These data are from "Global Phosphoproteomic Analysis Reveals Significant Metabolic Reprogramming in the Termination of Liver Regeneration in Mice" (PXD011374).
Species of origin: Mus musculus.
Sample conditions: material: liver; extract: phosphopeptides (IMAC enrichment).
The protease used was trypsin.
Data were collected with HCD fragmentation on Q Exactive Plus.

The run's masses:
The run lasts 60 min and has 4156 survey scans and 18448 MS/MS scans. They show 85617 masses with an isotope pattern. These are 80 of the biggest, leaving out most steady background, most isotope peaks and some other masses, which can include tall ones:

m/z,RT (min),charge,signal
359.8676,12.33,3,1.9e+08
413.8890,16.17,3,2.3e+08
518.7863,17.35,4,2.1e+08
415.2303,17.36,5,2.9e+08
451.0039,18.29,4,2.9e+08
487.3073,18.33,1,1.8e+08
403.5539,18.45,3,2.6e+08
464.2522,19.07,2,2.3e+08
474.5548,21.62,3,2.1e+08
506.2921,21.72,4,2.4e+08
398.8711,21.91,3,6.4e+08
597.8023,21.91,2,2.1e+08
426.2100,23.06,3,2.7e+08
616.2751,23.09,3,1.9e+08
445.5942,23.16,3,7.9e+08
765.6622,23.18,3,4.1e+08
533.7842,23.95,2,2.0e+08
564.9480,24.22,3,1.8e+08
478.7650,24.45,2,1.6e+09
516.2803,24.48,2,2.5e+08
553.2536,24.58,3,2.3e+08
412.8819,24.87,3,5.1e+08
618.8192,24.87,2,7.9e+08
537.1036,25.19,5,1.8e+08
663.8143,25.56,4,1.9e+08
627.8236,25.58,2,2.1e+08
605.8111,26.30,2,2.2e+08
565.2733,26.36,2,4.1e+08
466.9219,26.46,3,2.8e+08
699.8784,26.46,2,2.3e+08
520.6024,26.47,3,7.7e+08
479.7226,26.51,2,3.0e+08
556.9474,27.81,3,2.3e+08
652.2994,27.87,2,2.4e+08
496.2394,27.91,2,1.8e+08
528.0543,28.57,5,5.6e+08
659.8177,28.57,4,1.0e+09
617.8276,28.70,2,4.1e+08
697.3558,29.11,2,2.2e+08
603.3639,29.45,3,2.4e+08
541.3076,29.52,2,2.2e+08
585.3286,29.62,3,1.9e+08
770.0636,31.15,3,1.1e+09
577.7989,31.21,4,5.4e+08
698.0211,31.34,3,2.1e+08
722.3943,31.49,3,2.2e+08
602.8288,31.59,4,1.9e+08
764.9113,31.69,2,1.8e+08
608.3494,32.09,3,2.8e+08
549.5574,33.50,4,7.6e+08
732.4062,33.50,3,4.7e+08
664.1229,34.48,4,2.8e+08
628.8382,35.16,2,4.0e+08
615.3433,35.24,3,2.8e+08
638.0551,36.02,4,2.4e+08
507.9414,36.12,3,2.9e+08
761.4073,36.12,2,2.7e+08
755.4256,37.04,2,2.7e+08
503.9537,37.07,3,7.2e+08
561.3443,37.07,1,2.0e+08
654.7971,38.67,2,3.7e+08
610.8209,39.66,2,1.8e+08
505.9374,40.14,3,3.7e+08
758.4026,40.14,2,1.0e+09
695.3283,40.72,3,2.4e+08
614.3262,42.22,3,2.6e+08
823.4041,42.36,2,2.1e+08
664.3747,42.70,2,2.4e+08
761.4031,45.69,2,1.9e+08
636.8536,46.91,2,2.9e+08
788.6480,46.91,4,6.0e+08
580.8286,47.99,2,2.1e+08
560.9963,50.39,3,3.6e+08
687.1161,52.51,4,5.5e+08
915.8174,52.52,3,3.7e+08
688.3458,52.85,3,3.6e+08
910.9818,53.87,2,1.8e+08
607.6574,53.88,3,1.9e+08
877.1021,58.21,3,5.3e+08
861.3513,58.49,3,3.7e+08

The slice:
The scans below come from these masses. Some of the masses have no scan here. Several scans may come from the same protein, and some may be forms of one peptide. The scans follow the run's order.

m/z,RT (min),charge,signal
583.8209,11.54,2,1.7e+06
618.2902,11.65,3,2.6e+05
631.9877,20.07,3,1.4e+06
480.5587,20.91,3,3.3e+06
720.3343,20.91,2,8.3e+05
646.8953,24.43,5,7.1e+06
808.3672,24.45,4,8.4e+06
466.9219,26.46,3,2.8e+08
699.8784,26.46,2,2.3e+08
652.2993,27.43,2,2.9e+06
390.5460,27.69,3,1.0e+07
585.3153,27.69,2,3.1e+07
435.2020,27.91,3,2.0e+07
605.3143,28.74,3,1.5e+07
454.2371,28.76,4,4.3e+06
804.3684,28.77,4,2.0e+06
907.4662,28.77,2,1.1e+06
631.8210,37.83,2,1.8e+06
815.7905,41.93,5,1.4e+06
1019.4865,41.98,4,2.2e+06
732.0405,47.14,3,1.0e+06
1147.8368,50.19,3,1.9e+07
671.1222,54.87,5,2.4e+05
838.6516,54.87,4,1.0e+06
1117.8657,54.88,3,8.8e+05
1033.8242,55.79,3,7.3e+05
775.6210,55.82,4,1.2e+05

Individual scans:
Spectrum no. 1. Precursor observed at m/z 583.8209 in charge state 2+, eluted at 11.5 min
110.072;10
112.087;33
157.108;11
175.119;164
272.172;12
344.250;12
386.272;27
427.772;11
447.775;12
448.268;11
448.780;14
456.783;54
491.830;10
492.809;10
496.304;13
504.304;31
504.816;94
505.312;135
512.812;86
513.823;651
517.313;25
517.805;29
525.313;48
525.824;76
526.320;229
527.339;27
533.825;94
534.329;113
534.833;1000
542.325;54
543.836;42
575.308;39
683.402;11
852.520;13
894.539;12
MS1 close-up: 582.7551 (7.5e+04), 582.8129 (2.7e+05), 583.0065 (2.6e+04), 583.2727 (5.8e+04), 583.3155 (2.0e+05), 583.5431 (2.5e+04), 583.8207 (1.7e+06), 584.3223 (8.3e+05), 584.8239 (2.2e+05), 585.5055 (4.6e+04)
Fragment assignments: no ion series assigned
Possible sequences: no reliable match

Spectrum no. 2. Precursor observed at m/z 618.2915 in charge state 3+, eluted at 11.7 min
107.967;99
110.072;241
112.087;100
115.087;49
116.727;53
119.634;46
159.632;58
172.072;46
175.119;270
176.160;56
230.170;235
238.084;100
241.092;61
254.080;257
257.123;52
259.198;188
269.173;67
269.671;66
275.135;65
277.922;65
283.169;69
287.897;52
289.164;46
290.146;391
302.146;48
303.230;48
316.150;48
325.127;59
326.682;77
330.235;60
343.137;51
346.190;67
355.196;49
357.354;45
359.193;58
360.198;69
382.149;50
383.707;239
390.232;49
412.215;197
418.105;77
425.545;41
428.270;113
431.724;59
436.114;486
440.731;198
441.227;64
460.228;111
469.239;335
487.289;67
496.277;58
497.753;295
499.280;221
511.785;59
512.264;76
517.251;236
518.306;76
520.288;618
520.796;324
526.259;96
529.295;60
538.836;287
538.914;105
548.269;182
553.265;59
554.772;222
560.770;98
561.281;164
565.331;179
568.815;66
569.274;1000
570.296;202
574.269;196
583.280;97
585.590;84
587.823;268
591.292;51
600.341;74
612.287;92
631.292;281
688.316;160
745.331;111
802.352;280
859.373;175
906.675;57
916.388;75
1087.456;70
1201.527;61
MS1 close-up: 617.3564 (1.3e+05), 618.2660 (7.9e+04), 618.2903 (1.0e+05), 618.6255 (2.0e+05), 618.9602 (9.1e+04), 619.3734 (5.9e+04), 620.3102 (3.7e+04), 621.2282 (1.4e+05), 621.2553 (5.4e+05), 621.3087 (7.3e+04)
Fragment assignments: 110.072 [Imm-H], 112.087 [Imm-R-NH3], 172.072 [int(GGG)], 175.119 [y1], 230.170 [cleaved tag], 283.169 [b3++], 289.164 [y3], 316.150 [y9++], 326.682 [b4++], 346.190 [y4], 355.196 [b5++], 383.707 [b6++], 412.215 [b7++], 428.270 [b2], 431.724 [b8-H2O++], 440.731 [b8++], 460.228 [y6], 469.239 [b9++], 497.753 [b10++], 517.251 [y7], 526.259 [b11++], 554.772 [b12++], 565.331 [b3], 574.269 [y8], 583.280 [b13++], 612.287 [parent-H2O+++], 631.292 [y9], 688.316 [y10], 745.331 [y11], 802.352 [y12], 859.373 [y13], 916.388 [y14], 1087.456 [y17], 1201.527 [y19]
Possible sequences:
- [TMT6plex]-PTHSGGGGGGGGGGGGGGGGGGR [0.99]
From: Transformer-2 protein homolog alpha (Tra2a, E9QP00)

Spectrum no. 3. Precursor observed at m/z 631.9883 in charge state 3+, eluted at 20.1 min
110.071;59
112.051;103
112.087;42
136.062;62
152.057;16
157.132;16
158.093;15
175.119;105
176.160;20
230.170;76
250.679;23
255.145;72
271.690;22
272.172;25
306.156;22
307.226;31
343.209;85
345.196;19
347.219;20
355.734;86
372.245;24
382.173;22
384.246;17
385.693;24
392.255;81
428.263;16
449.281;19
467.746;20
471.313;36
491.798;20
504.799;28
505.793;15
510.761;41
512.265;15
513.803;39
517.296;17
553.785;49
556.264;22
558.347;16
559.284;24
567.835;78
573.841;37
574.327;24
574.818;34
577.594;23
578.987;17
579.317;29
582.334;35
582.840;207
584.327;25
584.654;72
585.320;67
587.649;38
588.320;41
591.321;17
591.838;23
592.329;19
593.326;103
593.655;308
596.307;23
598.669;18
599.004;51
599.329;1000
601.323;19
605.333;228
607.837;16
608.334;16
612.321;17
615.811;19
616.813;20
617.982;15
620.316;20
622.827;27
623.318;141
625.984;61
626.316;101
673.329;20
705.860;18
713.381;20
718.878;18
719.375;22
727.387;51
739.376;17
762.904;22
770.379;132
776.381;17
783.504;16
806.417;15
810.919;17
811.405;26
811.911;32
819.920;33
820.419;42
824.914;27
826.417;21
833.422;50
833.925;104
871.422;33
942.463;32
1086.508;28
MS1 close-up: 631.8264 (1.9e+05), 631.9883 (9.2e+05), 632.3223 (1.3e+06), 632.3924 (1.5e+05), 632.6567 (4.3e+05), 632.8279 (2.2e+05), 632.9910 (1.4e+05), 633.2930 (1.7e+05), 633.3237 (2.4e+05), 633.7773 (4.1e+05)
Fragment assignments: 112.087 [Imm-R-NH3], 158.093 [y1-NH3], 175.119 [y1], 230.170 [cleaved tag], 255.145 [y2-NH3], 271.690 [b2++], 272.172 [y2], 343.209 [y3], 355.734 [b4-H3PO4++], 384.246 [b5-H3PO4++], 385.693 [y7++], 467.746 [b6-H2O++], 512.265 [b7++], 513.803 [b8-H3PO4++], 553.785 [b8-H2O++], 559.284 [y5], 599.329 [parent-H3PO4+++], 625.984 [parent-H2O+++], 626.316 [parent-NH3+++], 673.329 [y6], 705.860 [y14-H3PO4++], 727.387 [b12-H3PO4++], 762.904 [b13-H3PO4++], 770.379 [y7], 776.381 [b12++], 871.422 [y8], 942.463 [y9], 1086.508 [y11]
Possible sequences:
- [TMT6plex]-RRVS[Phospho]GSATPNSEAPR [0.99]
From: ATP-dependent RNA helicase DDX51 (Ddx51, Q6P9R1)

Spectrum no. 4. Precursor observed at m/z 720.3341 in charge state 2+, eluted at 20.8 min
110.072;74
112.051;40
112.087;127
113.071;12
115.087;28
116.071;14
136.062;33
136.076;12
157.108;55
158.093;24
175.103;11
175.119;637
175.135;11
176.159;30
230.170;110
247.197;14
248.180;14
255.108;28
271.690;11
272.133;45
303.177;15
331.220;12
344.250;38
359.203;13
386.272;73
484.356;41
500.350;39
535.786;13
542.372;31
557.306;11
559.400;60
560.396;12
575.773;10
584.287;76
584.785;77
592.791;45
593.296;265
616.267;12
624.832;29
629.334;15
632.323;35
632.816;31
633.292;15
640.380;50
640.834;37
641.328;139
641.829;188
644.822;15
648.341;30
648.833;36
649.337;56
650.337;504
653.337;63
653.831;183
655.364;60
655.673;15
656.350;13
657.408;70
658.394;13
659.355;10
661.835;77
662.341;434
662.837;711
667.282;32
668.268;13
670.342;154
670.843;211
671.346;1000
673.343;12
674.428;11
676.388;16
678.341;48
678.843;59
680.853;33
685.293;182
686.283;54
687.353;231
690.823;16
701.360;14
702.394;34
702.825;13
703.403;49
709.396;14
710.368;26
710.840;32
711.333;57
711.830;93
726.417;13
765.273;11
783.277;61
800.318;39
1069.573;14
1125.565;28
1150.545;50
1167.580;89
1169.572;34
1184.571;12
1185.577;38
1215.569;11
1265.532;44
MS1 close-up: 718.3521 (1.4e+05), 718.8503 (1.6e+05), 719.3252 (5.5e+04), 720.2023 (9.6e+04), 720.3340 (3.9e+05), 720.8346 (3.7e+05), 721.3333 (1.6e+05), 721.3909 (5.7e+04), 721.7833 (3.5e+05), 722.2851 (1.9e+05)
Fragment assignments: 112.087 [Imm-R-NH3], 136.076 [Imm-Y], 157.108 [y1-H2O], 158.093 [y1-NH3], 175.119 [y1], 230.170 [cleaved tag], 272.133 [y2-H2O], 386.272 [b1], 542.372 [b2], 575.773 [b6++], 584.287 [b7-H3PO4++], 584.785 [b7-H3PO4++ 13C], 616.267 [y4], 640.380 [b3-NH3], 657.408 [b3], 671.346 [parent-H3PO4++], 685.293 [y5-H3PO4], 711.333 [parent-H2O++], 711.830 [parent-NH3++], 726.417 [b4-H3PO4], 765.273 [y5-H2O], 783.277 [y5], 800.318 [y6-H3PO4], 1150.545 [b6], 1167.580 [b7-H3PO4], 1265.532 [b7]
Possible sequences:
- [TMT6plex]-RRDS[Phospho]YYDR [0.99]
From: Transformer-2 protein homolog alpha (Tra2a, E9QP00)

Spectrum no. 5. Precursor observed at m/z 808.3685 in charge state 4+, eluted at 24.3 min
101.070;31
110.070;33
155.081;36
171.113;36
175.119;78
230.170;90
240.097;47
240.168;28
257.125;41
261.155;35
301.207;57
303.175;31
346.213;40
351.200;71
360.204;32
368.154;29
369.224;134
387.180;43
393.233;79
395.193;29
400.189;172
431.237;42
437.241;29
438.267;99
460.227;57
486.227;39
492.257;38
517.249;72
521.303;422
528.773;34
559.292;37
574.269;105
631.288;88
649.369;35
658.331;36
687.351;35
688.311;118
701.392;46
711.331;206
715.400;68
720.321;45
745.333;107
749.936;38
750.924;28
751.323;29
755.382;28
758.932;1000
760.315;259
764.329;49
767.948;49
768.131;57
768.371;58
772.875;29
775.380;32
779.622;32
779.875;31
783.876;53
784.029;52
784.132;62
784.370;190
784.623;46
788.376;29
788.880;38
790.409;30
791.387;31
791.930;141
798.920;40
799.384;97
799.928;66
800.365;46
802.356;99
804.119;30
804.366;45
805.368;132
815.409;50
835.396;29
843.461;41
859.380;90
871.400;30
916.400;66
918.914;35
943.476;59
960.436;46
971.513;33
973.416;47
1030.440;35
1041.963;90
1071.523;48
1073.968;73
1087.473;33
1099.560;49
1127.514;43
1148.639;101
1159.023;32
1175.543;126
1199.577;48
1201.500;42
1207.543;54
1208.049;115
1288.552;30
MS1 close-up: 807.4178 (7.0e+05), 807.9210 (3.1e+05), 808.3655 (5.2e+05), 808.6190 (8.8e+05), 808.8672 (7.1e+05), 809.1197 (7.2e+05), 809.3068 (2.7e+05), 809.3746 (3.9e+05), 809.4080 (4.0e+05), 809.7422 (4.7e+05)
Against scan 2, the neutral mass is about 1377.59 Da heavier. The peaks in common include scan 2's y8, y9, y10, y11, y12, y13, y14 and y17.
Fragment assignments: 110.070 [Imm-H], 175.119 [y1], 230.170 [cleaved tag], 261.155 [b3-H3PO4++], 301.207 [b1], 360.204 [b5-H3PO4++], 400.189 [b5-H2O++], 437.241 [b7-H3PO4++], 438.267 [b2], 460.227 [y6], 486.227 [b7++], 517.249 [y7], 521.303 [b3-H3PO4], 574.269 [y8], 631.288 [y9], 688.311 [y10], 745.333 [y11], 783.876 [parent-H3PO4++++], 784.132 [parent-H3PO4++++ 13C], 802.356 [y12], 804.119 [parent-NH3++++], 804.366 [parent-NH3++++ 13C], 805.368 [y30+++], 859.380 [y13], 871.400 [y32+++], 916.400 [y14], 918.914 [y25++], 973.416 [y15], 1030.440 [y16], 1041.963 [y27-CH4SO++], 1073.968 [y27++], 1087.473 [y17], 1159.023 [y29++], 1175.543 [y30-CH4SO++], 1201.500 [y19], 1207.543 [y30++], 1208.049 [y30++ 13C], 1288.552 [y20]
Possible sequences:
- [TMT6plex]-AHT[Phospho]PTPGIYM[Oxidation]GRPTHSGGGGGGGGGGGGGGGGGGR [0.95]
From: Transformer-2 protein homolog alpha (Tra2a, E9QP00)

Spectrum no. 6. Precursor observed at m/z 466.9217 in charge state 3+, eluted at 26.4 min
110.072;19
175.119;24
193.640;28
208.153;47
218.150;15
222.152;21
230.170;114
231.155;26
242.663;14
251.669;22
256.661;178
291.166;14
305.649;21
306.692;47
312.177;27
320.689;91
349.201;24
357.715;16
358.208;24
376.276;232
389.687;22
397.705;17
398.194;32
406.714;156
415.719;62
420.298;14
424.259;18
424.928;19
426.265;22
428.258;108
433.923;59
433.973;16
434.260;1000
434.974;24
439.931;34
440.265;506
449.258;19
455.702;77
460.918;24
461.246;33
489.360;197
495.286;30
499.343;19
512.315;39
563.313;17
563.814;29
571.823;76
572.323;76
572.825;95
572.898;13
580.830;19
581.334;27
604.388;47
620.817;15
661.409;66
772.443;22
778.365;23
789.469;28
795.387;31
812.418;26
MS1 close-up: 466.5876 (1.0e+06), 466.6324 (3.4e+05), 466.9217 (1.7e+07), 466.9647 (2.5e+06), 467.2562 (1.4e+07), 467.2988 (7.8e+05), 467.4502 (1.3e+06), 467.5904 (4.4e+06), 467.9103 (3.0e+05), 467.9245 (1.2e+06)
Fragment assignments: 193.640 [b1++], 222.152 [b2++], 230.170 [cleaved tag], 256.661 [b3-H3PO4++], 305.649 [b3++], 320.689 [b4-H3PO4++], 349.201 [b5-H3PO4++], 376.276 [y1], 398.194 [b5++], 406.714 [b6-H3PO4++], 426.265 [b2-NH3], 434.260 [parent-H3PO4+++], 455.702 [b6++], 460.918 [parent-H2O+++], 461.246 [parent-NH3+++], 489.360 [y2], 512.315 [b3-H3PO4], 604.388 [y3], 661.409 [y4], 772.443 [y5-NH3], 789.469 [y5], 812.418 [b6-H3PO4]
Possible sequences:
- [TMT6plex]-RGS[Phospho]QGDIK[TMT6plex] [0.99]
From: PDZ and LIM domain protein 5 (Pdlim5, Q8CI51)

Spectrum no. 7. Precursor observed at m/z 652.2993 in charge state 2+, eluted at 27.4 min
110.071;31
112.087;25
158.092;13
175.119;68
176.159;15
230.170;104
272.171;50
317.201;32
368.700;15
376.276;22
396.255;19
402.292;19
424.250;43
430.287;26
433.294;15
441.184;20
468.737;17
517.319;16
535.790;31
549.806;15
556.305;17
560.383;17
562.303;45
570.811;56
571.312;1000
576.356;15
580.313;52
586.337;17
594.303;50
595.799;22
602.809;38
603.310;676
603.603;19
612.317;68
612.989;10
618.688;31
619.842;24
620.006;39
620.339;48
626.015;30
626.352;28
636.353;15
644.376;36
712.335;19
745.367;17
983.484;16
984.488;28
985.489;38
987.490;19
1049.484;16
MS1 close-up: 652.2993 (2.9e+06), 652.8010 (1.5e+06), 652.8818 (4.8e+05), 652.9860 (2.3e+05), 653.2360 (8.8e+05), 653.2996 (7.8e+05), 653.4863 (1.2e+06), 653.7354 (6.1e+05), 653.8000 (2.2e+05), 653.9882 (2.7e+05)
Fragment assignments: 112.087 [Imm-R-NH3], 158.092 [y1-NH3], 175.119 [y1], 230.170 [cleaved tag], 317.201 [b1], 402.292 [a2], 430.287 [b2], 517.319 [b3], 586.337 [b4-H3PO4], 603.310 [parent-H3PO4++]
Possible sequences:
- [TMT6plex]-SISS[Phospho]PSM[Oxidation]NR [0.80]
- [TMT6plex]-SISSPS[Phospho]M[Oxidation]NR [0.15]
Too few site-determining ions to place the modification firmly.
From: Kinesin family member 13B (Kif13b, A0A286YCV9)

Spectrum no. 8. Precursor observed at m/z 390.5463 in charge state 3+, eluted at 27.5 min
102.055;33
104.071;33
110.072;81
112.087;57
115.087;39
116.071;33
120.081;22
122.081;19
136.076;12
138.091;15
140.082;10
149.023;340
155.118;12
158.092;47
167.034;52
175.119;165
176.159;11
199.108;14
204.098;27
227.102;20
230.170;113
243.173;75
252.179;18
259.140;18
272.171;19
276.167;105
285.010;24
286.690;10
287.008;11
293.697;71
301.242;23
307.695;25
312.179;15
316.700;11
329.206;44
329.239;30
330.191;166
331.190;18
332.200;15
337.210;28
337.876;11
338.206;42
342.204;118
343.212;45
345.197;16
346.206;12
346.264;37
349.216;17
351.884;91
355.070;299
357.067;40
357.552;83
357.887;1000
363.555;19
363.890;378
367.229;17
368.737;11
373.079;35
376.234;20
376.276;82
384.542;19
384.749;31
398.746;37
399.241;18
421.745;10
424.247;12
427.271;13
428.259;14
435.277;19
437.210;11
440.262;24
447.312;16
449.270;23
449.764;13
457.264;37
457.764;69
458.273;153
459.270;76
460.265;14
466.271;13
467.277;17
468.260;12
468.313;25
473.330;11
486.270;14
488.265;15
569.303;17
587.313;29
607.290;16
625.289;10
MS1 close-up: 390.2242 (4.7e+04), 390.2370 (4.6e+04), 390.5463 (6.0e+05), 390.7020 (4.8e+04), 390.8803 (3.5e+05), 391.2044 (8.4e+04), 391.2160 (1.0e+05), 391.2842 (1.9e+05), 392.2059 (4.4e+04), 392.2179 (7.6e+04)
Fragment assignments: 102.055 [Imm-E], 112.087 [Imm-R-NH3], 158.092 [y1-NH3], 175.119 [y1], 230.170 [cleaved tag], 243.173 [b2++], 259.140 [y2-NH3], 276.167 [y2], 301.242 [a1], 307.695 [b3++], 329.239 [b1], 342.204 [b4-H3PO4++], 357.887 [parent-H3PO4+++], 384.542 [parent-H2O+++], 398.746 [b5-H3PO4++], 449.270 [b6-H3PO4++], 458.273 [y4-H3PO4], 468.313 [b2-NH3], 587.313 [y5-H3PO4]
Possible sequences:
- [TMT6plex]-VRES[Phospho]ITR [0.85]
From: Filamin-B (Flnb, Q80X90)

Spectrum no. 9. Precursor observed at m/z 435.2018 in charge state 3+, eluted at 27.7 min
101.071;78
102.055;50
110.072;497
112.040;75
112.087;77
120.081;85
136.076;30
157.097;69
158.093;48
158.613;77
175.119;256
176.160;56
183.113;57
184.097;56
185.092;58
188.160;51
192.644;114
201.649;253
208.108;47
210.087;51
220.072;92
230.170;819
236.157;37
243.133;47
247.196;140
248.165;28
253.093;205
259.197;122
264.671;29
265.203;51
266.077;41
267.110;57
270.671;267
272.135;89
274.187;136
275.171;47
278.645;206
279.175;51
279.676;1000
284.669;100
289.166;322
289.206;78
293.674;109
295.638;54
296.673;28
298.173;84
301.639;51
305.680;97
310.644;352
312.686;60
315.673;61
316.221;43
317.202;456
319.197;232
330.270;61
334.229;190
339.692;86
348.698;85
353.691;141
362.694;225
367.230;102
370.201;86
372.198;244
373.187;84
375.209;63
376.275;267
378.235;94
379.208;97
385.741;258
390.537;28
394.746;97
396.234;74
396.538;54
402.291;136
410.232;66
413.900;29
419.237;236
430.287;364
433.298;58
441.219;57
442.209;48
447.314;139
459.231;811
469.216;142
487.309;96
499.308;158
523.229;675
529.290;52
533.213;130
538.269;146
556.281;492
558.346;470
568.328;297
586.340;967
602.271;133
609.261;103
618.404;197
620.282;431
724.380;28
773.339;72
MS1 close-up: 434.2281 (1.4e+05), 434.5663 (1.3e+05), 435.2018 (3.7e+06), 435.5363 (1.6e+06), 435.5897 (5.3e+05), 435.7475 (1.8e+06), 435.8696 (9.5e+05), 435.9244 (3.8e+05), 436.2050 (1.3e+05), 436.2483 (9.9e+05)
Fragment assignments: 112.087 [Imm-R-NH3], 158.093 [y1-NH3], 175.119 [y1], 210.087 [y3-NH3++], 230.170 [cleaved tag], 272.135 [y2-NH3], 278.645 [y5-CH4SO++], 289.206 [a1], 301.639 [y5-H2O++], 310.644 [y5++], 317.202 [b1], 372.198 [y3-CH4SO], 402.291 [a2], 430.287 [b2], 459.231 [y4-CH4SO], 499.308 [b3-H2O], 523.229 [y4], 556.281 [y5-CH4SO], 586.340 [b4-H3PO4], 602.271 [y5-H2O], 620.282 [y5]
Possible sequences:
- [TMT6plex]-SISS[Phospho]PSM[Oxidation]NR [0.65]
- [TMT6plex]-SIS[Phospho]SPSM[Oxidation]NR [0.35]
Too few site-determining ions to place the modification firmly.
From: Kinesin family member 13B (Kif13b, A0A286YCV9)

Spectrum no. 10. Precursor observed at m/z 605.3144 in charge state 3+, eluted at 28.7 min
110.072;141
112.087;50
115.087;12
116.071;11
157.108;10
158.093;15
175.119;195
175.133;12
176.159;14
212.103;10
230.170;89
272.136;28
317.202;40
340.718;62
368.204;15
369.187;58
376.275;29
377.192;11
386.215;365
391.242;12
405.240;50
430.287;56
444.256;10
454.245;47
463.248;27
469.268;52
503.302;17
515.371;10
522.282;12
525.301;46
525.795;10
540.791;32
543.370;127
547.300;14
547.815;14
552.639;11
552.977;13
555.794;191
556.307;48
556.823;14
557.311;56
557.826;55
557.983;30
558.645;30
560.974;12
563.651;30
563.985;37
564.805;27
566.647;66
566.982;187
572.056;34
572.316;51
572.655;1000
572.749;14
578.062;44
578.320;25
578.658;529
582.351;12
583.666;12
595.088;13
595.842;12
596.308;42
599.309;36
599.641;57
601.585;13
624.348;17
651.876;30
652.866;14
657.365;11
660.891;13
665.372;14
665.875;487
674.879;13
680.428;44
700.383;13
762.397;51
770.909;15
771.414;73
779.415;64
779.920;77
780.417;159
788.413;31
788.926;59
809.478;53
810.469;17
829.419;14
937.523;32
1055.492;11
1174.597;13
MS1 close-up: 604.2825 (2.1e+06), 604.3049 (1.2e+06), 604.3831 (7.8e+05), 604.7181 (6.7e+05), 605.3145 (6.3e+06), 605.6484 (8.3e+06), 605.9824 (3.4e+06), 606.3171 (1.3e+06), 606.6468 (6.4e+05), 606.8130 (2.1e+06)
Fragment assignments: 110.072 [Imm-H], 112.087 [Imm-R-NH3], 157.108 [y1-H2O], 158.093 [y1-NH3], 175.119 [y1], 212.103 [int(PN)], 230.170 [cleaved tag], 272.136 [y2-NH3], 317.202 [b1], 340.718 [b4++], 368.204 [y3-H2O], 369.187 [y3-NH3], 386.215 [y3], 405.240 [b5++], 430.287 [b2], 454.245 [y8-H3PO4++], 469.268 [b6++], 515.371 [a3], 543.370 [b3], 572.655 [parent-H3PO4+++], 595.842 [b8++], 599.309 [parent-H2O+++], 599.641 [parent-NH3+++], 665.875 [b10-H3PO4++], 680.428 [b4], 700.383 [y12-H3PO4++], 809.478 [b5], 937.523 [b6]
Possible sequences:
- [TMT6plex]-SLLHEQPRGT[Phospho]PNR [0.99]
From: Kelch-like protein 22 (Klhl22, Q99JN2)

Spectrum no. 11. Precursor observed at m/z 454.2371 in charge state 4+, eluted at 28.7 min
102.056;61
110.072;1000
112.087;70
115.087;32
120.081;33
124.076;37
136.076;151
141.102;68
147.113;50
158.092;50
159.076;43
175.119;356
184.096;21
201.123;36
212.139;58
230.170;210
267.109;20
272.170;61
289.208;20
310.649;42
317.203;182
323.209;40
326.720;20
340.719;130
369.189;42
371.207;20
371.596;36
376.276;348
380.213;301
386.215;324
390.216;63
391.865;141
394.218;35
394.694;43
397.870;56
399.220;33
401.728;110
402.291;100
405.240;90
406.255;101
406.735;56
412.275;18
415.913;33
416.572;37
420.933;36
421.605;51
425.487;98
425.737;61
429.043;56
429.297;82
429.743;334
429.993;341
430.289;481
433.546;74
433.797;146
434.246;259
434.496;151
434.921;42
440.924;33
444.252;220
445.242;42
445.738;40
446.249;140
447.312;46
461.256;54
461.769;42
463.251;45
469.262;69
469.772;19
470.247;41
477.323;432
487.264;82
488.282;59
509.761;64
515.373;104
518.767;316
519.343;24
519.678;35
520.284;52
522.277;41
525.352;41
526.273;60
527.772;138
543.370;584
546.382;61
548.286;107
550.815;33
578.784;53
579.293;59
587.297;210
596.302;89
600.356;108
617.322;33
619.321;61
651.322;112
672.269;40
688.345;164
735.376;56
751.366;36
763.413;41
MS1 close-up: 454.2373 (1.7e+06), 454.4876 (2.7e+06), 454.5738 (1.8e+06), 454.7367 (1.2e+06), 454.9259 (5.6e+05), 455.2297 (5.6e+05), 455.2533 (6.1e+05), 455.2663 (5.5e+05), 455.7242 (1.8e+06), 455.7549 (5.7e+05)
The same neutral mass as scan 10, at another charge and at about the same time. Recurring here: that scan's b1, b2, b3, b4++, b5++, y1 and y3.
Fragment assignments: 102.056 [Imm-E], 110.072 [Imm-H], 112.087 [Imm-R-NH3], 158.092 [y1-NH3], 175.119 [y1], 230.170 [cleaved tag], 267.109 [int(HE)], 289.208 [a1], 317.203 [b1], 340.719 [b4++], 369.189 [y3-NH3], 386.215 [y3], 390.216 [y7-H3PO4++], 402.291 [a2], 405.240 [b5++], 412.275 [b2-H2O], 416.572 [b9+++], 429.743 [parent-H3PO4++++], 429.993 [parent-H3PO4++++ 13C], 430.289 [b2], 515.373 [a3], 518.767 [y9-H3PO4++], 526.273 [y5-H3PO4], 543.370 [b3], 587.297 [y10-H3PO4++]
Possible sequences:
- [TMT6plex]-SLLHEQPRGT[Phospho]PNR [0.99]
From: Kelch-like protein 22 (Klhl22, Q99JN2)

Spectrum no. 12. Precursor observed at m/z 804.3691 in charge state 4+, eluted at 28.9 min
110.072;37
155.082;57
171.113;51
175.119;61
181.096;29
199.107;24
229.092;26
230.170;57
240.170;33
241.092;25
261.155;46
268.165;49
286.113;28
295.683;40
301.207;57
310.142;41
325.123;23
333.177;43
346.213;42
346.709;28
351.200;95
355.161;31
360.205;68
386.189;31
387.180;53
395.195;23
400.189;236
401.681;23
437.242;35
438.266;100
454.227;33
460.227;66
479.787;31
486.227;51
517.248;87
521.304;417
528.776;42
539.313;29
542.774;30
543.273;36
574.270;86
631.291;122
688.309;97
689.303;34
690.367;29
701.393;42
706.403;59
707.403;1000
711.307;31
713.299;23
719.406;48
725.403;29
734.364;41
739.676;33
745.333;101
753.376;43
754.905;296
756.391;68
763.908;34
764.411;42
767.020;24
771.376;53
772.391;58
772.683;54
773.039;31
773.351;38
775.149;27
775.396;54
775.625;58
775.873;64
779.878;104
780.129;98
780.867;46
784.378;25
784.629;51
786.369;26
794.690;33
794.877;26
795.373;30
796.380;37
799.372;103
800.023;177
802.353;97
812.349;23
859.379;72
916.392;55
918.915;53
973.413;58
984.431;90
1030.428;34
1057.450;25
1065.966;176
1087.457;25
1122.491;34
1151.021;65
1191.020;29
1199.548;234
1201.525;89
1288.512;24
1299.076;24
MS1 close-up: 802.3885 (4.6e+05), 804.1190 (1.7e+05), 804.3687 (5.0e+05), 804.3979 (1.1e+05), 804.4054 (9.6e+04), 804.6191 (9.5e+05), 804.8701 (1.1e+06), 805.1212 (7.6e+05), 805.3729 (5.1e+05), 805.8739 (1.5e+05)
Against scan 5, the neutral mass is about 16.00 Da lighter. The peaks in common include scan 5's y12, y13, y14, y15, y16, y17, y19 and y25++. Shifted by that mass, divided by the ion's charge: that scan's y27++ to 1065.966, y29++ to 1151.021, y30++ to 1199.548, y30+++ to 800.023.
Fragment assignments: 110.072 [Imm-H], 155.082 [int(PG)], 171.113 [int(GI)], 175.119 [y1], 181.096 [int(PT-H2O)], 199.107 [int(PT)], 229.092 [int(GGGG)], 230.170 [cleaved tag], 261.155 [b3-H3PO4++], 268.165 [int(PGI)], 301.207 [b1], 310.142 [b3++], 360.205 [b5-H3PO4++], 400.189 [b5-H2O++], 401.681 [y12++], 437.242 [b7-H3PO4++], 438.266 [b2], 460.227 [y6], 486.227 [b7++], 517.248 [y7], 521.304 [b3-H3PO4], 542.774 [b8++], 543.273 [b8++ 13C], 574.270 [y8], 631.291 [y9], 688.309 [y10], 713.299 [y21++], 719.406 [b5-H3PO4], 745.333 [y11], 767.020 [b21+++], 779.878 [parent-H3PO4++++], 780.129 [parent-H3PO4++++ 13C], 796.380 [b12++], 799.372 [b5-H2O], 800.023 [y30+++], 802.353 [y12], 812.349 [y23++], 859.379 [y13], 916.392 [y14], 918.915 [y25++], 973.413 [y15], 984.431 [y26++], 1030.428 [y16], 1057.450 [y27-NH3++], 1065.966 [y27++], 1087.457 [y17], 1122.491 [y28++], 1151.021 [y29++], 1191.020 [y30-NH3++], 1199.548 [y30++], 1201.525 [y19], 1288.512 [y20]
Possible sequences:
- [TMT6plex]-AHT[Phospho]PTPGIYMGRPTHSGGGGGGGGGGGGGGGGGGR [0.75]
- [TMT6plex]-AHTPT[Phospho]PGIYMGRPTHSGGGGGGGGGGGGGGGGGGR [0.25]
Too few site-determining ions to place the modification firmly.
From: Transformer-2 protein homolog alpha (Tra2a, E9QP00)

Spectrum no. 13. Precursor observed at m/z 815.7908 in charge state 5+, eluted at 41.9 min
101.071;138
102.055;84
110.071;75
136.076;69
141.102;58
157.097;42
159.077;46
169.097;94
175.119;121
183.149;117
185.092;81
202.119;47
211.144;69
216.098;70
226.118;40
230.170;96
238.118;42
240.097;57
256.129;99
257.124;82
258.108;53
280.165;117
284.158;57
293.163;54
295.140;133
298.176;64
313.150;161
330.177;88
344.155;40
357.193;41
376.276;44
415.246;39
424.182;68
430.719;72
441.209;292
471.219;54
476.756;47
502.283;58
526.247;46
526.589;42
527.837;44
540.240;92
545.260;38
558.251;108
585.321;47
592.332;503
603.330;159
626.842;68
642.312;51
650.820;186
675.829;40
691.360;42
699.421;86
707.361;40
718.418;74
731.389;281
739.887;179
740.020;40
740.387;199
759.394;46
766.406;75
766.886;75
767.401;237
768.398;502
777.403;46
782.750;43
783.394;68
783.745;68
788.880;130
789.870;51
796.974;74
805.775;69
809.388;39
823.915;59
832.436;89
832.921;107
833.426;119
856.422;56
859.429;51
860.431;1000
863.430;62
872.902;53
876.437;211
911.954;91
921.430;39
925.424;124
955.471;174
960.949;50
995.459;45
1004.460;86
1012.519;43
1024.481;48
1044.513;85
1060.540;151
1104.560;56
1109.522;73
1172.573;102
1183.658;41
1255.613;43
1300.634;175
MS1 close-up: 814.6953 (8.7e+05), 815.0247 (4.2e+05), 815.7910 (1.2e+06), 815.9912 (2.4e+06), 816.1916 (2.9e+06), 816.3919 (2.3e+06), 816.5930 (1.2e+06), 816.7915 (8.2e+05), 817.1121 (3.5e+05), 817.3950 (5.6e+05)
Fragment assignments: 101.071 [Imm-Q], 102.055 [Imm-E], 141.102 [int(PA-CO)], 157.097 [int(PS-CO)], 159.077 [int(AS)], 169.097 [int(PA)], 175.119 [y1], 183.149 [int(PL-CO)], 185.092 [int(PS)], 211.144 [int(PL)], 216.098 [int(SQ)], 226.118 [int(QP)], 230.170 [cleaved tag], 238.118 [int(PAS-H2O)], 240.097 [int(QE-H2O)], 256.129 [int(PAS)], 257.124 [int(QQ)], 258.108 [int(QE)], 280.165 [int(SPL-H2O)], 284.158 [int(PSV)], 295.140 [int(PSQ-H2O)], 298.176 [int(SPL)], 313.150 [int(PSQ)], 344.155 [int(SQQ)], 415.246 [b2], 441.209 [int(PSQQ)], 471.219 [int(PASSGA)], 502.283 [b3], 526.247 [y15+++], 545.260 [y16+++], 585.321 [b4-H2O], 592.332 [y12++], 603.330 [b4], 626.842 [y13-H3PO4++], 675.829 [y13++], 691.360 [y14-H3PO4++], 699.421 [y7], 731.389 [b5], 739.887 [y15-H3PO4++], 740.020 [y22+++], 740.387 [y15-H3PO4++ 13C], 768.398 [y16-H3PO4++], 788.880 [y15++], 832.436 [a6], 832.921 [y17-H3PO4++], 833.426 [y17-H3PO4++ 13C], 860.431 [b6], 872.902 [y17-H2O++], 876.437 [y18-H3PO4++], 911.954 [y19-H3PO4++], 925.424 [y18++], 955.471 [y20-H3PO4++], 960.949 [y19++], 995.459 [y20-H2O++], 1004.460 [y20++], 1044.513 [b8], 1060.540 [y22-H3PO4++], 1109.522 [y22++], 1172.573 [b9], 1183.658 [y12], 1300.634 [b10]
Possible sequences:
- [TMT6plex]-ANSTQEPSQQPASSGASPLSASEGPES[Phospho]PGSSRPSVAGLR [0.99]
From: PDZ and LIM domain protein 5 (Pdlim5, Q8CI51)

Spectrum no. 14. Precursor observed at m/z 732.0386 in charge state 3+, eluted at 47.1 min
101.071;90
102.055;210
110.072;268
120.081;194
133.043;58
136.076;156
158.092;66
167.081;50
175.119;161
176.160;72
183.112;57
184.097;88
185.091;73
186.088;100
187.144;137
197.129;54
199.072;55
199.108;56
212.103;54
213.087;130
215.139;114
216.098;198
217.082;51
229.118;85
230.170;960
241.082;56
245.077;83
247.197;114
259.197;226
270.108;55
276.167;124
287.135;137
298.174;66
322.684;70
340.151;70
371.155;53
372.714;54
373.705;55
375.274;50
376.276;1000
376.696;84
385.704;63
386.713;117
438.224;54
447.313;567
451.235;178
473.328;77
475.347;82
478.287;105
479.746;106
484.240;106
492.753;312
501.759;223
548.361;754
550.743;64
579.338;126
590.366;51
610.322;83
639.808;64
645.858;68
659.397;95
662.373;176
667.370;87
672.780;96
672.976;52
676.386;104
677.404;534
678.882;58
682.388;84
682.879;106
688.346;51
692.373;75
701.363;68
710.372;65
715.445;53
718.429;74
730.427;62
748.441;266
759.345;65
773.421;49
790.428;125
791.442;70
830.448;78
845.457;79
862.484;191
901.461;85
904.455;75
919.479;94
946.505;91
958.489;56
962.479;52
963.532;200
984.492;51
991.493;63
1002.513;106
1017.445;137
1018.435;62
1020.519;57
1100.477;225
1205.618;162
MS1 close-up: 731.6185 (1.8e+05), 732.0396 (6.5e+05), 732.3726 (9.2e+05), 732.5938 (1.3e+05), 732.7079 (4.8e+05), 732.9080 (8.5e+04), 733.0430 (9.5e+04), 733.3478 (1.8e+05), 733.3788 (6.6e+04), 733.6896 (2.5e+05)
Fragment assignments: 101.071 [Imm-Q], 102.055 [Imm-E], 120.081 [Imm-F], 230.170 [cleaved tag], 287.135 [int(TNA)], 376.276 [y1], 447.313 [y2], 478.287 [b2], 548.361 [y3], 579.338 [b3], 659.397 [y4-H2O], 662.373 [b4-H3PO4], 677.404 [y4], 730.427 [y5-H2O], 748.441 [y5], 790.428 [b5-H3PO4], 845.457 [y6-NH3], 862.484 [y6], 919.479 [b6-H3PO4], 946.505 [y7-NH3], 963.532 [y7], 1017.445 [b6], 1020.519 [b7-H3PO4], 1100.477 [b7-H2O]
Possible sequences:
- [TMT6plex]-TFTT[Phospho]QETITNAETAK[TMT6plex] [0.98]
From: Glucose-6-phosphate isomerase (Gpi, P06745)

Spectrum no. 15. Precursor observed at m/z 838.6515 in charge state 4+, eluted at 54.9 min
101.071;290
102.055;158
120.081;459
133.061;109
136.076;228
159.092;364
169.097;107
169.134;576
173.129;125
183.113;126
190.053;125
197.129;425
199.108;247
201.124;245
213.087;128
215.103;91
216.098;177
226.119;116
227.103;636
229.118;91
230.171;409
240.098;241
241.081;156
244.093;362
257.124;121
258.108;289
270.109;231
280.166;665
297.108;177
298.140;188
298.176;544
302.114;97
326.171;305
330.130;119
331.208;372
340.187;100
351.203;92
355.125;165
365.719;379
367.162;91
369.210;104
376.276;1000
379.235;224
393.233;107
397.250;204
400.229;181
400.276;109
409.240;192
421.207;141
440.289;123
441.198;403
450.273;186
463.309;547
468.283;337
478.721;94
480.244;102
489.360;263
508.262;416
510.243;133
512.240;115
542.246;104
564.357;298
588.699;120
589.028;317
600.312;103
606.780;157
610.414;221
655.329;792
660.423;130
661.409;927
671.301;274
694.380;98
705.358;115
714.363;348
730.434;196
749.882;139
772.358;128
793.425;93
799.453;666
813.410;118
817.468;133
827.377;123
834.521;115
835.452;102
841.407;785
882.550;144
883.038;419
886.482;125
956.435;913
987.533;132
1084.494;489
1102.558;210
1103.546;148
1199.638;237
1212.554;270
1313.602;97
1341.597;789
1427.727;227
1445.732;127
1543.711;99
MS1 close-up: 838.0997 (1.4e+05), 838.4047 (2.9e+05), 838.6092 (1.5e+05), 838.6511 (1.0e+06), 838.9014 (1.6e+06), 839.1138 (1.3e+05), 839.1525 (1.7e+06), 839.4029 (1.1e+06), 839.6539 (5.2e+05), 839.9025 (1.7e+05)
Fragment assignments: 101.071 [Imm-Q], 102.055 [Imm-E], 120.081 [Imm-F], 136.076 [Imm-Y], 159.092 [Imm-W], 230.171 [cleaved tag], 280.166 [int(PVT-H2O)], 298.140 [int(APE)], 298.176 [int(PVT)], 326.171 [int(EPV)], 331.208 [y4++], 365.719 [y5-H3PO4++], 376.276 [y1], 393.233 [b1], 441.198 [int(PEVD)], 463.309 [y2], 468.283 [int(PVTVA)], 508.262 [b2], 542.246 [int(PEVDT)], 564.357 [y3], 655.329 [b3], 661.409 [y4], 730.434 [y5-H3PO4], 772.358 [y12++], 813.410 [a4], 817.468 [y6-H3PO4], 841.407 [b4], 956.435 [b5], 1084.494 [b6], 1212.554 [b7], 1313.602 [a8], 1341.597 [b8], 1445.732 [y12-H3PO4], 1543.711 [y12]
Possible sequences:
- [TMT6plex]-YDFWDQQEPVTVAPEVDTSSS[Phospho]PTSK[TMT6plex] [0.99]
From: Kinesin family member 13B (Kif13b, A0A286YCV9)

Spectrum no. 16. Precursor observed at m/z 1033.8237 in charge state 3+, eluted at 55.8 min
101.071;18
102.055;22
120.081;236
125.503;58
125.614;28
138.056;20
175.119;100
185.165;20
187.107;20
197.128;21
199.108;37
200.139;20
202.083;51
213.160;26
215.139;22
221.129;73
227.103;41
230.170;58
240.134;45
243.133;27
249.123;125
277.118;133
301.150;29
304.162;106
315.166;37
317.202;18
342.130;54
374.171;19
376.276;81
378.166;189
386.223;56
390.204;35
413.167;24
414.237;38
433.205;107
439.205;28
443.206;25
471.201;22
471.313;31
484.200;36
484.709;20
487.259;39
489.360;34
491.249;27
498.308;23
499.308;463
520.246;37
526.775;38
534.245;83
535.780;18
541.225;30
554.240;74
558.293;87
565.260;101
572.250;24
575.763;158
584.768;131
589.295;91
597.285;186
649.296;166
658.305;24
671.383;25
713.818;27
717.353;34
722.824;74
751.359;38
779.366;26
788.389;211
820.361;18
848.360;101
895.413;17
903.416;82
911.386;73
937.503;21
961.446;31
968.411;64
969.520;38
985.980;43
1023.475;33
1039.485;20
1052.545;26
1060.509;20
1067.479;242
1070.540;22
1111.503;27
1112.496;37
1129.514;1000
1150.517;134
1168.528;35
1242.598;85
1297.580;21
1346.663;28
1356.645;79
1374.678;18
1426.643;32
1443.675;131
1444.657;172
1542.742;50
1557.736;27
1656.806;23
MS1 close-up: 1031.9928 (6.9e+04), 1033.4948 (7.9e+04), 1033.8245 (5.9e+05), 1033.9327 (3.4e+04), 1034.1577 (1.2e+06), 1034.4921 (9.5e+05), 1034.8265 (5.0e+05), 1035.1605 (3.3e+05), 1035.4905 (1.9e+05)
Fragment assignments: 101.071 [Imm-Q], 102.055 [Imm-E], 120.081 [Imm-F], 175.119 [y1], 185.165 [int(IV-CO)], 187.107 [int(VS)], 199.108 [int(PE-CO)], 202.083 [int(SN)], 213.160 [int(IV)], 215.139 [int(EI-CO)], 221.129 [int(TF-CO)], 227.103 [int(PE)], 230.170 [cleaved tag], 243.133 [int(EI)], 249.123 [int(TF)], 277.118 [int(FE)], 301.150 [int(VSN)], 304.162 [y2], 315.166 [int(SNI)], 317.202 [b1], 342.130 [int(PED)], 378.166 [int(TFE)], 386.223 [b2-H3PO4], 390.204 [int(FEI)], 413.167 [int(PEDA)], 414.237 [int(IVSN)], 433.205 [y3], 443.206 [y8-H2O++], 471.201 [int(PGC[Carbamidomethyl]GV)], 484.200 [b2], 491.249 [int(TFEI)], 499.308 [b3-H3PO4], 541.225 [int(PEDAQ)], 565.260 [y10++], 572.250 [int(PGC[Carbamidomethyl]GVT)], 589.295 [y5], 597.285 [b3], 717.353 [y6], 751.359 [b5], 788.389 [y7], 903.416 [y8], 911.386 [b6], 968.411 [b7], 1039.485 [a8], 1067.479 [b8], 1111.503 [y10-H2O], 1112.496 [y10-NH3], 1129.514 [y10], 1150.517 [b9-H2O], 1168.528 [b9], 1242.598 [y11], 1297.580 [b10-H2O], 1346.663 [b11-H3PO4], 1356.645 [y12], 1443.675 [y13], 1542.742 [y14], 1557.736 [b12], 1656.806 [b13]
Possible sequences:
- [TMT6plex]-SS[Phospho]IPGC[Carbamidomethyl]GVTFEIVSNIPEDAQGVEER [0.95]
From: Kinesin family member 13B (Kif13b, A0A286YCV9)

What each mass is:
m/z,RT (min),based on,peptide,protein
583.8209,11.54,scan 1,unknown,-
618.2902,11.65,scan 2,[TMT6plex]-PTHSGGGGGGGGGGGGGGGGGGR,Tra2a
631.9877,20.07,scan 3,[TMT6plex]-RRVS[Phospho]GSATPNSEAPR,Ddx51
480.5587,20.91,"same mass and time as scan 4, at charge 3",[TMT6plex]-RRDS[Phospho]YYDR,Tra2a
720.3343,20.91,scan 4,[TMT6plex]-RRDS[Phospho]YYDR,Tra2a
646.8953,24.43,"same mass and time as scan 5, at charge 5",[TMT6plex]-AHT[Phospho]PTPGIYM[Oxidation]GRPTHSGGGGGGGGGGGGGGGGGGR,Tra2a
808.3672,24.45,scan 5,[TMT6plex]-AHT[Phospho]PTPGIYM[Oxidation]GRPTHSGGGGGGGGGGGGGGGGGGR,Tra2a
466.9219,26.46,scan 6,[TMT6plex]-RGS[Phospho]QGDIK[TMT6plex],Pdlim5
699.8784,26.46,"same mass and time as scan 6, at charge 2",[TMT6plex]-RGS[Phospho]QGDIK[TMT6plex],Pdlim5
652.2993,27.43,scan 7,[TMT6plex]-SISS[Phospho]PSM[Oxidation]NR (site uncertain),Kif13b
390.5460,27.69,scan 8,[TMT6plex]-VRES[Phospho]ITR,Flnb
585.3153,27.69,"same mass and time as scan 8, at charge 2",[TMT6plex]-VRES[Phospho]ITR,Flnb
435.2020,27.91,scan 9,[TMT6plex]-SISS[Phospho]PSM[Oxidation]NR (site uncertain),Kif13b
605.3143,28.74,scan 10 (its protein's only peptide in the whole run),[TMT6plex]-SLLHEQPRGT[Phospho]PNR,Klhl22 (rests on one peptide)
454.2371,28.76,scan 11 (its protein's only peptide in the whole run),[TMT6plex]-SLLHEQPRGT[Phospho]PNR,Klhl22 (rests on one peptide)
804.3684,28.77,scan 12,[TMT6plex]-AHT[Phospho]PTPGIYMGRPTHSGGGGGGGGGGGGGGGGGGR (site uncertain),Tra2a
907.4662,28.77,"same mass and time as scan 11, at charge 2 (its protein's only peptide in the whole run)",[TMT6plex]-SLLHEQPRGT[Phospho]PNR,Klhl22 (rests on one peptide)
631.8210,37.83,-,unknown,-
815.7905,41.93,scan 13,[TMT6plex]-ANSTQEPSQQPASSGASPLSASEGPES[Phospho]PGSSRPSVAGLR,Pdlim5
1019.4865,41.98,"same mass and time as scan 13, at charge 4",[TMT6plex]-ANSTQEPSQQPASSGASPLSASEGPES[Phospho]PGSSRPSVAGLR,Pdlim5
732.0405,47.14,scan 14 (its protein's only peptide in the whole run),[TMT6plex]-TFTT[Phospho]QETITNAETAK[TMT6plex],Gpi (rests on one peptide)
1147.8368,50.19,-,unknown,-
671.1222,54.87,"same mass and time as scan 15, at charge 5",[TMT6plex]-YDFWDQQEPVTVAPEVDTSSS[Phospho]PTSK[TMT6plex],Kif13b
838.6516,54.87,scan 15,[TMT6plex]-YDFWDQQEPVTVAPEVDTSSS[Phospho]PTSK[TMT6plex],Kif13b
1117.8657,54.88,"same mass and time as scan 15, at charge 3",[TMT6plex]-YDFWDQQEPVTVAPEVDTSSS[Phospho]PTSK[TMT6plex],Kif13b
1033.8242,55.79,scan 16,[TMT6plex]-SS[Phospho]IPGC[Carbamidomethyl]GVTFEIVSNIPEDAQGVEER,Kif13b
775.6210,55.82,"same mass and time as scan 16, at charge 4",[TMT6plex]-SS[Phospho]IPGC[Carbamidomethyl]GVTFEIVSNIPEDAQGVEER,Kif13b

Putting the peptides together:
- Scans 2, 4, 5 and 12: 3 peptides of Transformer-2 protein homolog alpha (Tra2a, E9QP00). These scans cover residues 198-240 of its 282 residues.
- Scans 6 and 13: 2 peptides of PDZ and LIM domain protein 5 (Pdlim5, Q8CI51). These scans cover residues 226-233 and 306-344 of its 591 residues.
- Scans 7, 9, 15 and 16: 3 peptides of Kinesin family member 13B (Kif13b, A0A286YCV9). These scans cover residues 892-916, 1292-1317 and 1378-1386 of its 1847 residues.